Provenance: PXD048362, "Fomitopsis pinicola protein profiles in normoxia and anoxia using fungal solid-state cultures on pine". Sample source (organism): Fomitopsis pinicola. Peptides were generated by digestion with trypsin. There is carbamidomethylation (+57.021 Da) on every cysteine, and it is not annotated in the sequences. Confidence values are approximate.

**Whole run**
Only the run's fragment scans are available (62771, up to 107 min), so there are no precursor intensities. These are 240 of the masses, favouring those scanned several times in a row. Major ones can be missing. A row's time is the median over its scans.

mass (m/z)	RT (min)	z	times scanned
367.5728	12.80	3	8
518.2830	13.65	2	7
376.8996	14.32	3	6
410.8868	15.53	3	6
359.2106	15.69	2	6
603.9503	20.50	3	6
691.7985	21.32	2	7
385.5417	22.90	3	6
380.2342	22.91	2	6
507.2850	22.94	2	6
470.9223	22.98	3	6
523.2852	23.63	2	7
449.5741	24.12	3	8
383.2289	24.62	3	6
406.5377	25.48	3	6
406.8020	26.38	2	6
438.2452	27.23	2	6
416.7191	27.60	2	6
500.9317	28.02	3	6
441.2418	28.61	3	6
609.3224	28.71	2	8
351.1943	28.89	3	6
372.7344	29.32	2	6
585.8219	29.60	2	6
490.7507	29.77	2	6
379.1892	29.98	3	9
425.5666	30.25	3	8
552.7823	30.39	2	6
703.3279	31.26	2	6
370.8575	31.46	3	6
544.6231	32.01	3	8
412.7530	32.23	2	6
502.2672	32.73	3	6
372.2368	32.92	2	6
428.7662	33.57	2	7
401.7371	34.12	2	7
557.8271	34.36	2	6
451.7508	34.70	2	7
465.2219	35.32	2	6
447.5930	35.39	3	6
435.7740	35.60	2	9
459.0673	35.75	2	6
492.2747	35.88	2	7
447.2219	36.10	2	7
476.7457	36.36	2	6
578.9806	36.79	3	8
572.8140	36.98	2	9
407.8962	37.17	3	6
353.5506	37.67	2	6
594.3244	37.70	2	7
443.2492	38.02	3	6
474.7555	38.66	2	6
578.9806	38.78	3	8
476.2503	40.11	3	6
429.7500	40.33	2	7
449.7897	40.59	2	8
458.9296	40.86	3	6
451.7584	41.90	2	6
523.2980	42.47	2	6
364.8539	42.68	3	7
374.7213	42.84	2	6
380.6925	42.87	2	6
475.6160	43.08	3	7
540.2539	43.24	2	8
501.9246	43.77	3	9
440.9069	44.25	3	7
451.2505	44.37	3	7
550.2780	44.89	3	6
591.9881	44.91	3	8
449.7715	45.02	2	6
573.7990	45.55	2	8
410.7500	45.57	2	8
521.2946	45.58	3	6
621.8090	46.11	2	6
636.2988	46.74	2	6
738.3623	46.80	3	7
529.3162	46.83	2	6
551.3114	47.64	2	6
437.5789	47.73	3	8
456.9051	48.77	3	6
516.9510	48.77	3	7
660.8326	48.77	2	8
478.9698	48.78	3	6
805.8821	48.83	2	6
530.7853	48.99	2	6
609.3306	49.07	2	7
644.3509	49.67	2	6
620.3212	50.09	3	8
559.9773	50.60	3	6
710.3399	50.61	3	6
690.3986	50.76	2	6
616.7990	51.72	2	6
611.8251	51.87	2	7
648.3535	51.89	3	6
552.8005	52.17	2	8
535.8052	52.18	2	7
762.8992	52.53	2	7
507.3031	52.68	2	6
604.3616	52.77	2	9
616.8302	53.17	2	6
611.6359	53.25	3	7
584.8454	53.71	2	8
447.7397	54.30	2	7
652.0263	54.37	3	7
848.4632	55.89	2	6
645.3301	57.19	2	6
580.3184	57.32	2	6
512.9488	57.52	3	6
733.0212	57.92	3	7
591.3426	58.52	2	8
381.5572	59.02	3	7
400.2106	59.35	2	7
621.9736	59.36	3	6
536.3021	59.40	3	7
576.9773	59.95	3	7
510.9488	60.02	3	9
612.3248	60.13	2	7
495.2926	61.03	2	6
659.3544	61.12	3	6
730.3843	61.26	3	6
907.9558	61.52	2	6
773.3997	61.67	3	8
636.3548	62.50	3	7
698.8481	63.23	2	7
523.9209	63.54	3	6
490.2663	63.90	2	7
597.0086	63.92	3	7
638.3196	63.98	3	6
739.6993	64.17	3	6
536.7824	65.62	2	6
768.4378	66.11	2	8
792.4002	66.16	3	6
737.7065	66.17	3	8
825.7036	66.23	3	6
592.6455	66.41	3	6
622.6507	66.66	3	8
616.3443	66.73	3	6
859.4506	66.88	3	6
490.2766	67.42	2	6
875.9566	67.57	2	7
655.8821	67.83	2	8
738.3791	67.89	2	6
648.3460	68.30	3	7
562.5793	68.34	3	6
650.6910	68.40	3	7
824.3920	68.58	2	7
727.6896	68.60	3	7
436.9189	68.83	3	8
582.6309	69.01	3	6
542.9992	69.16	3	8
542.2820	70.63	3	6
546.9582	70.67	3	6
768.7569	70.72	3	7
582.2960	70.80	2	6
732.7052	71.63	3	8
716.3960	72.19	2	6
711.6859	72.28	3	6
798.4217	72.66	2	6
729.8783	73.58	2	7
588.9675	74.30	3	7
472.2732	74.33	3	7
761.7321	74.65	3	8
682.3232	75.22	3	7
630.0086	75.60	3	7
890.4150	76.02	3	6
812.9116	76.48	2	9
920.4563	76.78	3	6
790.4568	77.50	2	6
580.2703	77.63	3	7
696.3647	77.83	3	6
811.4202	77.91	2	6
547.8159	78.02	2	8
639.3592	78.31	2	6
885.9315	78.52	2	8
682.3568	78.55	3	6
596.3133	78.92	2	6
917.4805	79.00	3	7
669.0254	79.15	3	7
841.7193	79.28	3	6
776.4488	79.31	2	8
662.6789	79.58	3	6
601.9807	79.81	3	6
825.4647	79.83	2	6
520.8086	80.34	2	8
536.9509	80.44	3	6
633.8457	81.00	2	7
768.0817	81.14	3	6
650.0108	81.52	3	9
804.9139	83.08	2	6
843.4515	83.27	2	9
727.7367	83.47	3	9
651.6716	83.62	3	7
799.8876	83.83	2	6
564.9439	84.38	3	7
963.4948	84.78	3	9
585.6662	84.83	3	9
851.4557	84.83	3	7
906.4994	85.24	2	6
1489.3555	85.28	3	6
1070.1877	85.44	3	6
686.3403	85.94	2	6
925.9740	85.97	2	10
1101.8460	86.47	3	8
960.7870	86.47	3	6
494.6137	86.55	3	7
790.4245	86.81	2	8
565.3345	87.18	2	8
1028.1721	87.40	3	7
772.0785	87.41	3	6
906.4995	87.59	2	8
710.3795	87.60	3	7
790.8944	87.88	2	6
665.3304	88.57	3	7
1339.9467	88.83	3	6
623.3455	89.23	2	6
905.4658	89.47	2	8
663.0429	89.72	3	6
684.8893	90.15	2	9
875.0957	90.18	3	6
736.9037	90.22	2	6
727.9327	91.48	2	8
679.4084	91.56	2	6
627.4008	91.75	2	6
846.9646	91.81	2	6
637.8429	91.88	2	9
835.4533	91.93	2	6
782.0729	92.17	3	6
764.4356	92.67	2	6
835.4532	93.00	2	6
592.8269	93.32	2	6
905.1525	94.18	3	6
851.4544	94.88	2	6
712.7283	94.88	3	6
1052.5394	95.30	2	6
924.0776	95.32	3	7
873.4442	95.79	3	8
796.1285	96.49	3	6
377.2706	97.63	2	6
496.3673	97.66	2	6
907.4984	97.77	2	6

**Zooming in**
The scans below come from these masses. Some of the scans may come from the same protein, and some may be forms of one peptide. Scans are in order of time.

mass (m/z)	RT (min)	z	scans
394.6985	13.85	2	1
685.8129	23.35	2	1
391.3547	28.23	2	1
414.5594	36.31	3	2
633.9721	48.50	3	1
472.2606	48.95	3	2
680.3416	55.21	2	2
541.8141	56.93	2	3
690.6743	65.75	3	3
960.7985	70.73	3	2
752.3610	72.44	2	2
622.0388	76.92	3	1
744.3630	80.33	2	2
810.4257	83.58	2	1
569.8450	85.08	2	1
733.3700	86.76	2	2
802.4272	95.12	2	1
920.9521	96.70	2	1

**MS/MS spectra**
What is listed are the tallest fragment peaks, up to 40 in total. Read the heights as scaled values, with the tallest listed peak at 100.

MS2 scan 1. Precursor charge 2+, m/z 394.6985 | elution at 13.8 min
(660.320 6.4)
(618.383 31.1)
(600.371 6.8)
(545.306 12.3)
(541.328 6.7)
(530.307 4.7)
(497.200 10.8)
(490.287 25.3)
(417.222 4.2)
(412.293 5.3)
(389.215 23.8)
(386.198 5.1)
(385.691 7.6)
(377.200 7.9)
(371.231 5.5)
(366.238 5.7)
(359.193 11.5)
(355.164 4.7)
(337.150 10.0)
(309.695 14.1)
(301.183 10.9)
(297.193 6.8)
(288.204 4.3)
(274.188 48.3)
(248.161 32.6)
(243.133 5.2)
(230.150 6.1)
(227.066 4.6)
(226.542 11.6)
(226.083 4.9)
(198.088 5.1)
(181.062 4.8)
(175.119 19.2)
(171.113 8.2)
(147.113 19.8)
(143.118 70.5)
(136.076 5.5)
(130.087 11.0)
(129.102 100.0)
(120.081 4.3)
Peak identities: 175.119: y1, 226.083: b2-H2O, 227.066: b2-NH3, 274.188: y2, 385.691: precursor-H2O++, 389.215: y3, 497.200: b5-H2O, 545.306: y5
Candidate: QDGVDVR (confident, 99%)
Source protein: UDP-glucuronate decarboxylase (FOMPIDRAFT_1047091, S8FY12, Fomitopsis schrenkii)

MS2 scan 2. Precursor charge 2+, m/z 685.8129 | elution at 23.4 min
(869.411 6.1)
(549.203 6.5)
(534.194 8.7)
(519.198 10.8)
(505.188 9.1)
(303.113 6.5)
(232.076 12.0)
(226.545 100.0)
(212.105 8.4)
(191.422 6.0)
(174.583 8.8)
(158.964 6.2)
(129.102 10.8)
Peak identities: 129.102: y1-H2O, 232.076: b2, 303.113: b3, 869.411: y7
Candidate: ACAAQTNACYLK (probable, 90%)
Source protein: 26S proteasome regulatory subunit 6A (FOMPIDRAFT_1021466, S8ELN8, Fomitopsis schrenkii)

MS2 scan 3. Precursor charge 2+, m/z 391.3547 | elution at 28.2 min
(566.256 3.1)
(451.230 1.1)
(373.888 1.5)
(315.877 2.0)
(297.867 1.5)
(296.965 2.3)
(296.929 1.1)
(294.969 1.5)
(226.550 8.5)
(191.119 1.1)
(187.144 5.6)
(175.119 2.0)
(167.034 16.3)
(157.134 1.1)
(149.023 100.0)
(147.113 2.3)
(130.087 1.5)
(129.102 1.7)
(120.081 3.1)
Peak identities: none
Candidate: not identified

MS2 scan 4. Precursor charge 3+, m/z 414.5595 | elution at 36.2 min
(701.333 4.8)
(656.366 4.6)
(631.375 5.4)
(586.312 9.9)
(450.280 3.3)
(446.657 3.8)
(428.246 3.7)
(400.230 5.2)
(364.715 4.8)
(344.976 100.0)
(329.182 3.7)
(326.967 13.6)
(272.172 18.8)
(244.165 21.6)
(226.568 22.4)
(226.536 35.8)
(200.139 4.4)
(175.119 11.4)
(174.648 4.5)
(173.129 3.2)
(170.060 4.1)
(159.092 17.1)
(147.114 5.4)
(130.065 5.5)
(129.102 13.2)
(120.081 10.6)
Peak identities: 159.092: immonium W, 175.119: y1, 200.139: b2, 272.172: y2, 329.182: b3, 400.230: y3, 428.246: b4, 586.312: y4, 656.366: b6, 701.333: y5
Candidate: AKEVLDWQPR (confident, 99%)
Source protein: UDP-glucuronate decarboxylase (FOMPIDRAFT_1047091, S8FY12, Fomitopsis schrenkii)

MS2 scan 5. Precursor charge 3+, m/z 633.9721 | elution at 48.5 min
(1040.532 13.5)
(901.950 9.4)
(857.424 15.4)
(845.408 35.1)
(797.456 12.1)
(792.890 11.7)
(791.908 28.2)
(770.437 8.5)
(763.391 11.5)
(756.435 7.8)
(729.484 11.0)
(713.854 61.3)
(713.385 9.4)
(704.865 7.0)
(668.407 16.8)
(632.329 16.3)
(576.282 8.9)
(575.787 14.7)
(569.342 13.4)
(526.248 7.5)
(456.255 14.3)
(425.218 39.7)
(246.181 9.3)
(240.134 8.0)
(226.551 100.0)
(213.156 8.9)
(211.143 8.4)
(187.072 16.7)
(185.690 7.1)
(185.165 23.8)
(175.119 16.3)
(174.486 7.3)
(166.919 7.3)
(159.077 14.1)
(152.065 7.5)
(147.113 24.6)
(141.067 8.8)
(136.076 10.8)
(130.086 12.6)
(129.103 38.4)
Peak identities: 136.076: immonium Y, 159.077: a2, 175.119: y1, 187.072: b2, 425.218: y7++, 526.248: y9++, 575.787: y10++, 632.329: y11++, 704.865: y12-H2O++, 713.854: y12++, 763.391: y13++, 791.908: y14++, 857.424: y15++
Candidate: GEMGVYLVSDGSNRPYR (confident, 99%)
Source protein: NADH-quinone oxidoreductase subunit D domain-containing protein (FOMPIDRAFT_1014731, S8FQE8, Fomitopsis schrenkii)
Another precursor seems to contribute: RAIDLVENEKGTVIIVK (3+), giving 147.113: y1, 246.181: y2, 456.255: b4, 569.342: b5, 668.407: b6, 729.484: y7, 797.456: b7, 1040.532: b9

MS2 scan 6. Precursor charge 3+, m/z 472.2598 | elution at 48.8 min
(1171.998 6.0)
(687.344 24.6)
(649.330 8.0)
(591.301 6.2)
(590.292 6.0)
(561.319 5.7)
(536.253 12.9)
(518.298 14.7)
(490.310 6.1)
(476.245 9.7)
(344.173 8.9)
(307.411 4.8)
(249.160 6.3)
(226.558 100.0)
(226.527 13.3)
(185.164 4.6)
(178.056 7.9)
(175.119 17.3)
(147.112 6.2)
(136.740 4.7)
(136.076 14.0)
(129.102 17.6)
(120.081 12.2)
Peak identities: 120.081: immonium F, 175.119: y1, 344.173: y6++, 476.245: y4, 518.298: b4, 590.292: y5, 687.344: y6
Candidate: KIEFPLPNETAR (probable, 90%)
Source protein: 26S proteasome regulatory subunit 6A (FOMPIDRAFT_1021466, S8ELN8, Fomitopsis schrenkii)

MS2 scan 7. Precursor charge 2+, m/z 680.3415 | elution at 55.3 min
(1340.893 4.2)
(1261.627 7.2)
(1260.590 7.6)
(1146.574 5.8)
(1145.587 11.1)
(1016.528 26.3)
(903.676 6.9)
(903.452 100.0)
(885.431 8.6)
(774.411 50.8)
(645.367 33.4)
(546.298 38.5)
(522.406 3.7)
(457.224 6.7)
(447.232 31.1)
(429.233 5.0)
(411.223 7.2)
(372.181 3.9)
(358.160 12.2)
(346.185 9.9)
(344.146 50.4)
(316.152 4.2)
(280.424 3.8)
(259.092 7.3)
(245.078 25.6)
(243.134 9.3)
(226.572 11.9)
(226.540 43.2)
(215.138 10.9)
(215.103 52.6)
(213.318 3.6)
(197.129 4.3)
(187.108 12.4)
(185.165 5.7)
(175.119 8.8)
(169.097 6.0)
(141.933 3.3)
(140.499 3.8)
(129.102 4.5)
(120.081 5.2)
Peak identities: 175.119: y1, 187.108: a2, 215.103: b2, 215.138: int(EI-CO), 243.134: int(EI), 245.078: int(DE), 259.092: int(EE), 316.152: a3, 344.146: b3, 346.185: y3, 358.160: int(DEI), 429.233: a4, 447.232: y4, 457.224: b4, 546.298: y5, 645.367: y6, 774.411: y7, 885.431: y8-H2O, 903.452: y8, 1016.528: y9, 1145.587: y10, 1260.590: y11
Candidate: VDEIEEVVTGNR (confident, 99%)
Source protein: NADH-quinone oxidoreductase subunit D domain-containing protein (FOMPIDRAFT_1014731, S8FQE8, Fomitopsis schrenkii)

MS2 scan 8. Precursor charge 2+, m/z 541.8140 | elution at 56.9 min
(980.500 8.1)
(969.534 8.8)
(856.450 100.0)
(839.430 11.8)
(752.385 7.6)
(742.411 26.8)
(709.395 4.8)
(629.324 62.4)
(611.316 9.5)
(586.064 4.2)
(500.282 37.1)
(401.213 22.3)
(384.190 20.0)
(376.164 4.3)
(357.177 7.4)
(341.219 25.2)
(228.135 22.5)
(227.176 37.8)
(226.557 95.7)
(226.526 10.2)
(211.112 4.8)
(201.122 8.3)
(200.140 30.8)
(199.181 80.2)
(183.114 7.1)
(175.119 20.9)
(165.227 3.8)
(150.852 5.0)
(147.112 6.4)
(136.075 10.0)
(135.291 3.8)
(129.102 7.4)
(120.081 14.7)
Peak identities: 175.119: y1, 199.181: a2, 200.140: int(LN-CO), 227.176: b2, 228.135: int(LN), 341.219: b3, 357.177: int(NIE), 384.190: y3-NH3, 401.213: y3, 500.282: y4, 611.316: y5-H2O, 629.324: y5, 742.411: y6, 839.430: y7-NH3, 856.450: y7, 969.534: y8
Candidate: LLNIEVPER (confident, 99%)
Source protein: NADH-quinone oxidoreductase subunit D domain-containing protein (FOMPIDRAFT_1014731, S8FQE8, Fomitopsis schrenkii)

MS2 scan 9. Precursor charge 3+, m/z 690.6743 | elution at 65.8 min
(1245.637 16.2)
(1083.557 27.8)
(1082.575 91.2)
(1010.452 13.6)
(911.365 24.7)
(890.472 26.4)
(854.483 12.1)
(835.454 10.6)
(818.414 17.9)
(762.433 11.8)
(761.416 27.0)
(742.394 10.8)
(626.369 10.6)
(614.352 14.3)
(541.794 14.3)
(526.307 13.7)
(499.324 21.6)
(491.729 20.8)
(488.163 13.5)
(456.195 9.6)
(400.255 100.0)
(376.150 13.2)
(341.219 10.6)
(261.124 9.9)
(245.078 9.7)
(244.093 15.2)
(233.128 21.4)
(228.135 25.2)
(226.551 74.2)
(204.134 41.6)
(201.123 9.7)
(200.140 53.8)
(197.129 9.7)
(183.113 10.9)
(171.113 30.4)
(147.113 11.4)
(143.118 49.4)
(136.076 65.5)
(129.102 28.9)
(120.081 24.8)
Peak identities: 120.081: immonium F, 129.102: y1-H2O, 136.076: immonium Y, 143.118: a2, 147.113: y1, 171.113: b2, 197.129: int(VP), 204.134: y2, 233.128: int(PY-CO), 245.078: int(DE), 261.124: int(PY), 376.150: int(PYD), 400.255: y4, 499.324: y5, 614.352: y6, 761.416: y7
Candidate: VAPYDKYDEVEFDVPVGK (probable, 90%)
Source protein: NADH-quinone oxidoreductase subunit D domain-containing protein (FOMPIDRAFT_1014731, S8FQE8, Fomitopsis schrenkii)
Another precursor seems to contribute: NLIDQDEYPMTQVIHTR (3+), giving 228.135: b2, 341.219: b3, 526.307: y4, 854.483: y7, 1082.575: y9, 1245.637: y10

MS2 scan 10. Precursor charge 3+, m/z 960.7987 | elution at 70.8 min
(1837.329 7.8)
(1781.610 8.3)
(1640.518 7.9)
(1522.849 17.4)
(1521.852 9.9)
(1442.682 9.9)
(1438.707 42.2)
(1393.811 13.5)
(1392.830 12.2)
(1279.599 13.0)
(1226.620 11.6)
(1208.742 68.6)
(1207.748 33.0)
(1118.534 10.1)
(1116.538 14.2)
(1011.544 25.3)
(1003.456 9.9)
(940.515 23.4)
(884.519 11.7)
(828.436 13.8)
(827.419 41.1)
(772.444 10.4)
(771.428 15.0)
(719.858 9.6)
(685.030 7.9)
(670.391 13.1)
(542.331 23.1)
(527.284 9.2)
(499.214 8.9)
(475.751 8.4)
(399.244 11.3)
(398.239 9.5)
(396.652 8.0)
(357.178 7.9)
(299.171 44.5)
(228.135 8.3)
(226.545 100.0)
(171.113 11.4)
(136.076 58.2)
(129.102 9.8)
Peak identities: 136.076: immonium Y, 499.214: int(PDSQA), 719.858: y13++, 827.419: y7, 940.515: y8, 1003.456: b9, 1011.544: y9, 1116.538: b10, 1226.620: y11, 1279.599: b11, 1438.707: y13, 1442.682: b12
Candidate: TKEELESDAIYYPDSQAISYSTLTR (probable, 90%)
Source protein: UDP-glucuronate decarboxylase (FOMPIDRAFT_1047091, S8FY12, Fomitopsis schrenkii)
Another precursor seems to contribute: AVQVEGQPIILTGAPALNK (2+), giving 171.113: b2, 299.171: b3, 398.239: b4, 542.331: y5, 771.428: y8, 884.519: y9, 1521.852: y15

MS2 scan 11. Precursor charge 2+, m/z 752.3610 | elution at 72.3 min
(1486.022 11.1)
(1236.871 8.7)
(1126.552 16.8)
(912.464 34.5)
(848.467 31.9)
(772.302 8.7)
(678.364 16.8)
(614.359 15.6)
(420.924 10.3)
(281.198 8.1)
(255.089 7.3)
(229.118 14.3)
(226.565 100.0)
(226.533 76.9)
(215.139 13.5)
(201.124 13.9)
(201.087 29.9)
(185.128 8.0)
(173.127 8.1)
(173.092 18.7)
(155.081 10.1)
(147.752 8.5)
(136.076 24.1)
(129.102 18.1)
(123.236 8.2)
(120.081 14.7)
Peak identities: 120.081: immonium F, 136.076: immonium Y, 173.092: a2, 201.087: b2, 614.359: y6-CH4SO, 678.364: y6, 848.467: y8-CH4SO, 912.464: y8, 1126.552: y10-CH4SO
Candidate: EALDYSFSGVM(+15.99)LR (probable, 90%)
Source protein: NADH-quinone oxidoreductase subunit D domain-containing protein (FOMPIDRAFT_1014731, S8FQE8, Fomitopsis schrenkii)

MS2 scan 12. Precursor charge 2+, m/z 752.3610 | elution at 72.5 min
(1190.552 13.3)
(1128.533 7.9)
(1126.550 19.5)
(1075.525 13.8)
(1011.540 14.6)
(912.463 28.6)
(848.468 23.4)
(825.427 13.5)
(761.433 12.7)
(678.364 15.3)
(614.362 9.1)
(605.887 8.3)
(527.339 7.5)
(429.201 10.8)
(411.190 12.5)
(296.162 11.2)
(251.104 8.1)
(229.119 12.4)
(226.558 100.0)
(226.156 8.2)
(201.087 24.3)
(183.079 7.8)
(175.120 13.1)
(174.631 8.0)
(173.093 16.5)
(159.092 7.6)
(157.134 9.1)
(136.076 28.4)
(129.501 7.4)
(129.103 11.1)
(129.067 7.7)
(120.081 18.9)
Same precursor as scan 11 and at about the same time. The peaks in common include scan 11's b2, y6 and y8.
Peak identities: 120.081: immonium F, 136.076: immonium Y, 173.093: a2, 175.120: y1, 183.079: b2-H2O, 201.087: b2, 229.119: int(LD), 251.104: int(YS), 296.162: b3-H2O, 411.190: b4-H2O, 429.201: b4, 614.362: y6-CH4SO, 678.364: y6, 761.433: y7-CH4SO, 825.427: y7, 848.468: y8-CH4SO, 912.463: y8, 1075.525: y9, 1126.550: y10-CH4SO, 1190.552: y10
Candidate: EALDYSFSGVM(+15.99)LR (confident, 99%)
Source protein: NADH-quinone oxidoreductase subunit D domain-containing protein (FOMPIDRAFT_1014731, S8FQE8, Fomitopsis schrenkii)

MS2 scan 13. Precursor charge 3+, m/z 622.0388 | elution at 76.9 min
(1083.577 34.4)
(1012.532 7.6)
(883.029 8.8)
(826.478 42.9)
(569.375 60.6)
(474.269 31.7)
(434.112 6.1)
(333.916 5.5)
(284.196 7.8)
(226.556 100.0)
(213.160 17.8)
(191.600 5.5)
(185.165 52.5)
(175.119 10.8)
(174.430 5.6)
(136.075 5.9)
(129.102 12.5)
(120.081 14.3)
Peak identities: 175.119: y1, 185.165: a2, 213.160: b2, 284.196: b3, 569.375: y5, 826.478: y15++, 883.029: y16++
Candidate: VIAATNRIDILDPALLR (probable, 90%)
Source protein: 26S proteasome regulatory subunit 6A (FOMPIDRAFT_1021466, S8ELN8, Fomitopsis schrenkii)

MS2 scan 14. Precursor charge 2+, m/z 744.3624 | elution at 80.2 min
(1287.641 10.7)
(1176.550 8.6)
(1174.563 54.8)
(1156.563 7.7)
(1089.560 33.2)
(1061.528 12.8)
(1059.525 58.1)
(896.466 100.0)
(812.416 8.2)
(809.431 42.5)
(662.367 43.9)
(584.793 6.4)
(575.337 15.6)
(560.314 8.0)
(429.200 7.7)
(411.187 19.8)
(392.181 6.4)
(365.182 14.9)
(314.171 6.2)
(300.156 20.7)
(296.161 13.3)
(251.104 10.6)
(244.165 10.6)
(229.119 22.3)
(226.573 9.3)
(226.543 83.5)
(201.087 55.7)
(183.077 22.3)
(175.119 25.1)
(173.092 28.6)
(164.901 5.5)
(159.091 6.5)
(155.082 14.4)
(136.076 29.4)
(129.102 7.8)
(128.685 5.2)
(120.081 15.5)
Compared with scan 11, this peptide measures about 16.00 Da lighter. The peaks in common include that scan's b2. Moved by the same mass: scan 11's y6 to 662.367, y8 to 896.466.
Peak identities: 120.081: immonium F, 136.076: immonium Y, 173.092: a2, 175.119: y1, 183.077: b2-H2O, 201.087: b2, 229.119: int(LD), 251.104: int(YS), 296.161: b3-H2O, 300.156: int(ALD), 314.171: b3, 392.181: int(LDY), 411.187: b4-H2O, 429.200: b4, 575.337: y5, 662.367: y6, 809.431: y7, 896.466: y8, 1059.525: y9, 1156.563: y10-H2O, 1174.563: y10, 1287.641: y11
Candidate: EALDYSFSGVMLR (confident, 99%)
Source protein: NADH-quinone oxidoreductase subunit D domain-containing protein (FOMPIDRAFT_1014731, S8FQE8, Fomitopsis schrenkii)

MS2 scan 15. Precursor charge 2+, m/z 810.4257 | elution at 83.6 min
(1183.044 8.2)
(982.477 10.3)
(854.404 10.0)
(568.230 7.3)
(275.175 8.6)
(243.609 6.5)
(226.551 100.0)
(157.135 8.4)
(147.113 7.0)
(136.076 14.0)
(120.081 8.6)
Peak identities: 120.081: immonium F, 147.113: y1, 157.135: a2, 275.175: y3, 854.404: y8, 982.477: y9
Candidate: LAGPSLVQM(+15.99)FIGDGAK (probable, 90%)
Source protein: 26S proteasome regulatory subunit 6A (FOMPIDRAFT_1021466, S8ELN8, Fomitopsis schrenkii)

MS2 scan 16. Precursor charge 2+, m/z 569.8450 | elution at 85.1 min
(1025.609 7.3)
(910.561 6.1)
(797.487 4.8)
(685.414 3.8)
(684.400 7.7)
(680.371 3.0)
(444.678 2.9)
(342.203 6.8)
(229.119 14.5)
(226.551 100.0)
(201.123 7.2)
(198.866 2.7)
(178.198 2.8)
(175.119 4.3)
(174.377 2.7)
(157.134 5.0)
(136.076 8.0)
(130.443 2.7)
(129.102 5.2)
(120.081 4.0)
Peak identities: 175.119: y1, 201.123: a2, 229.119: b2, 342.203: b3, 684.400: y6, 797.487: y7, 910.561: y8, 1025.609: y9
Candidate: IDILDPALLR (confident, 99%)
Source protein: 26S proteasome regulatory subunit 6A (FOMPIDRAFT_1021466, S8ELN8, Fomitopsis schrenkii)

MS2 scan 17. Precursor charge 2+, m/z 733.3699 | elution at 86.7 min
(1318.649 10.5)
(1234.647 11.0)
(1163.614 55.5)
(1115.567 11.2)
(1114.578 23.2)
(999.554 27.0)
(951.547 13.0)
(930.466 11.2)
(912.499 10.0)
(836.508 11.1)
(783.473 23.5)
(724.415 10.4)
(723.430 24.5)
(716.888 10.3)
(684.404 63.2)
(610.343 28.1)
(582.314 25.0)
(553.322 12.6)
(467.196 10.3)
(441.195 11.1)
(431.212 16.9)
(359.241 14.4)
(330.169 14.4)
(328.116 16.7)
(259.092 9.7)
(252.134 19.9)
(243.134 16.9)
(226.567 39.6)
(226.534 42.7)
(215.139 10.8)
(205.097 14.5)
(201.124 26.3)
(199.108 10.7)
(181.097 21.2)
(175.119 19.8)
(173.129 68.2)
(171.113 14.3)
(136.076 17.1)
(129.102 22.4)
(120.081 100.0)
Peak identities: 120.081: immonium F, 175.119: y1, 205.097: b2, 359.241: y3, 467.196: b4, 684.404: y6, 783.473: y7, 999.554: y9, 1114.578: y10, 1318.649: y12
Candidate: FGFDSEVPLDALR (confident, 99%)
Source protein: UDP-glucuronate decarboxylase (FOMPIDRAFT_1047091, S8FY12, Fomitopsis schrenkii)

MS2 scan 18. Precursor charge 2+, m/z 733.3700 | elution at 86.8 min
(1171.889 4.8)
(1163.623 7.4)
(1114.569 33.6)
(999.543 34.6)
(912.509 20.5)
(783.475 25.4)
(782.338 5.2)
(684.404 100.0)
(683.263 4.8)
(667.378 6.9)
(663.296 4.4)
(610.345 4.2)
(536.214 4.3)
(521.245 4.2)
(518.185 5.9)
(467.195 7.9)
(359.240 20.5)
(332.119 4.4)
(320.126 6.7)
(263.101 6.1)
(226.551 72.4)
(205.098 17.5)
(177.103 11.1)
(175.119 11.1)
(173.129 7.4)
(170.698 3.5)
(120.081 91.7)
Same precursor as scan 17 and at about the same time. Recurring here: that scan's b2, b4, y1, y3, y6, y7, y9 and y10.
Peak identities: 120.081: immonium F, 175.119: y1, 177.103: a2, 205.098: b2, 263.101: int(FD), 320.126: int(GFD), 359.240: y3, 467.195: b4, 536.214: b5-H2O, 667.378: y6-NH3, 683.263: b6, 684.404: y6, 782.338: b7, 783.475: y7, 912.509: y8, 999.543: y9, 1114.569: y10
Candidate: FGFDSEVPLDALR (confident, 99%)
Source protein: UDP-glucuronate decarboxylase (FOMPIDRAFT_1047091, S8FY12, Fomitopsis schrenkii)

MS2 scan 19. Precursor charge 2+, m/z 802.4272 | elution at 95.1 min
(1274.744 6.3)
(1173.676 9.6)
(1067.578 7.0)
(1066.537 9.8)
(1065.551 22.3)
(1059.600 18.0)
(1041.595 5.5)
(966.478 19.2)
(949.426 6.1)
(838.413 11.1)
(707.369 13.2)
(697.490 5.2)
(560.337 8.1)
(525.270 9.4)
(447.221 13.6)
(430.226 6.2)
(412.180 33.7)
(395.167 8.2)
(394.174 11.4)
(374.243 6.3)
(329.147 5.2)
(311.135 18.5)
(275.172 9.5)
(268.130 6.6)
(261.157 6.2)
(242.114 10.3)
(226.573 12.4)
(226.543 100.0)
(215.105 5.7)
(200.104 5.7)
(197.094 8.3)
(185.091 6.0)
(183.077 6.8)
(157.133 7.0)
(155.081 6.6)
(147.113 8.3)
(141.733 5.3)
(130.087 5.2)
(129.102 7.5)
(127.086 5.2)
Against scan 15, the neutral mass is about 16.00 Da lighter. Recurring here: that scan's y1 and y3. Shifted by that mass: scan 15's y8 to 838.413, y9 to 966.478.
Peak identities: 129.102: y1-H2O, 130.087: y1-NH3, 147.113: y1, 157.133: a2, 242.114: int(GPS), 275.172: y3, 447.221: y5, 707.369: y7, 838.413: y8, 966.478: y9, 1065.551: y10
Candidate: LAGPSLVQMFIGDGAK (probable, 90%)
Source protein: 26S proteasome regulatory subunit 6A (FOMPIDRAFT_1021466, S8ELN8, Fomitopsis schrenkii)

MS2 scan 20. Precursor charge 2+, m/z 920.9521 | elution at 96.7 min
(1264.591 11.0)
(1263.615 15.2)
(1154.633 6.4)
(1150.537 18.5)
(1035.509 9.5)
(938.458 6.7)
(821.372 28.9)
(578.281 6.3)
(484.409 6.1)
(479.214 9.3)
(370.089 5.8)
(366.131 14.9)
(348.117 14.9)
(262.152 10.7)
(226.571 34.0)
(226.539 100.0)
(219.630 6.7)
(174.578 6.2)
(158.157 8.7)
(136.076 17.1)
Peak identities: 136.076: immonium Y, 262.152: y2, 348.117: b3-H2O, 366.131: b3, 479.214: b4, 578.281: b5, 821.372: y7, 1035.509: y9, 1150.537: y10, 1263.615: y11
Candidate: DSYLVLDTLPAEFDSR (probable, 90%)
Source protein: 26S proteasome regulatory subunit 6A (FOMPIDRAFT_1021466, S8ELN8, Fomitopsis schrenkii)

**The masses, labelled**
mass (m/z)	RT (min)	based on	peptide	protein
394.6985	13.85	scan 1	QDGVDVR	UDP-glucuronate decarboxylase (S8FY12)
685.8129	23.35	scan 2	ACAAQTNACYLK	26S proteasome regulatory subunit 6A (S8ELN8)
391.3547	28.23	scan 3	unknown	-
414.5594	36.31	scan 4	AKEVLDWQPR	UDP-glucuronate decarboxylase (S8FY12)
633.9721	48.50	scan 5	GEMGVYLVSDGSNRPYR	NADH-quinone oxidoreductase subunit D domain-containing protein (S8FQE8)
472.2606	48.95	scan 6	KIEFPLPNETAR	26S proteasome regulatory subunit 6A (S8ELN8)
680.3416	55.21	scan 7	VDEIEEVVTGNR	NADH-quinone oxidoreductase subunit D domain-containing protein (S8FQE8)
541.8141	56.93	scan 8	LLNIEVPER	NADH-quinone oxidoreductase subunit D domain-containing protein (S8FQE8)
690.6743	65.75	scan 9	VAPYDKYDEVEFDVPVGK	NADH-quinone oxidoreductase subunit D domain-containing protein (S8FQE8)
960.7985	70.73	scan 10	TKEELESDAIYYPDSQAISYSTLTR	UDP-glucuronate decarboxylase (S8FY12)
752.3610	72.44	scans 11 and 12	EALDYSFSGVM(+15.99)LR	NADH-quinone oxidoreductase subunit D domain-containing protein (S8FQE8)
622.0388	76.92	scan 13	VIAATNRIDILDPALLR	26S proteasome regulatory subunit 6A (S8ELN8)
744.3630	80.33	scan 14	EALDYSFSGVMLR	NADH-quinone oxidoreductase subunit D domain-containing protein (S8FQE8)
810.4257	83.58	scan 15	LAGPSLVQM(+15.99)FIGDGAK	26S proteasome regulatory subunit 6A (S8ELN8)
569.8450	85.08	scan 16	IDILDPALLR	26S proteasome regulatory subunit 6A (S8ELN8)
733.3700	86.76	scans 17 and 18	FGFDSEVPLDALR	UDP-glucuronate decarboxylase (S8FY12)
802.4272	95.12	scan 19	LAGPSLVQMFIGDGAK	26S proteasome regulatory subunit 6A (S8ELN8)
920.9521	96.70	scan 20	DSYLVLDTLPAEFDSR	26S proteasome regulatory subunit 6A (S8ELN8)

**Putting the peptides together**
- Scans 1, 4, 10, 17 and 18: 4 peptides of UDP-glucuronate decarboxylase (FOMPIDRAFT_1047091, S8FY12, Fomitopsis schrenkii). These scans cover residues 26-38, 61-85, 257-263 and 388-397 of its 420 residues.
- Scans 2, 6, 13, 15, 16, 19 and 20: 6 peptides of 26S proteasome regulatory subunit 6A (FOMPIDRAFT_1021466, S8ELN8, Fomitopsis schrenkii). These scans cover residues 142-157, 225-252, 314-330 and 337-348 of its 425 residues.
- Scans 5, 7, 8, 9, 11, 12 and 14: 5 peptides of NADH-quinone oxidoreductase subunit D domain-containing protein (FOMPIDRAFT_1014731, S8FQE8, Fomitopsis schrenkii). These scans cover residues 163-171, 260-271, 287-299, 310-327 and 410-426 of its 468 residues.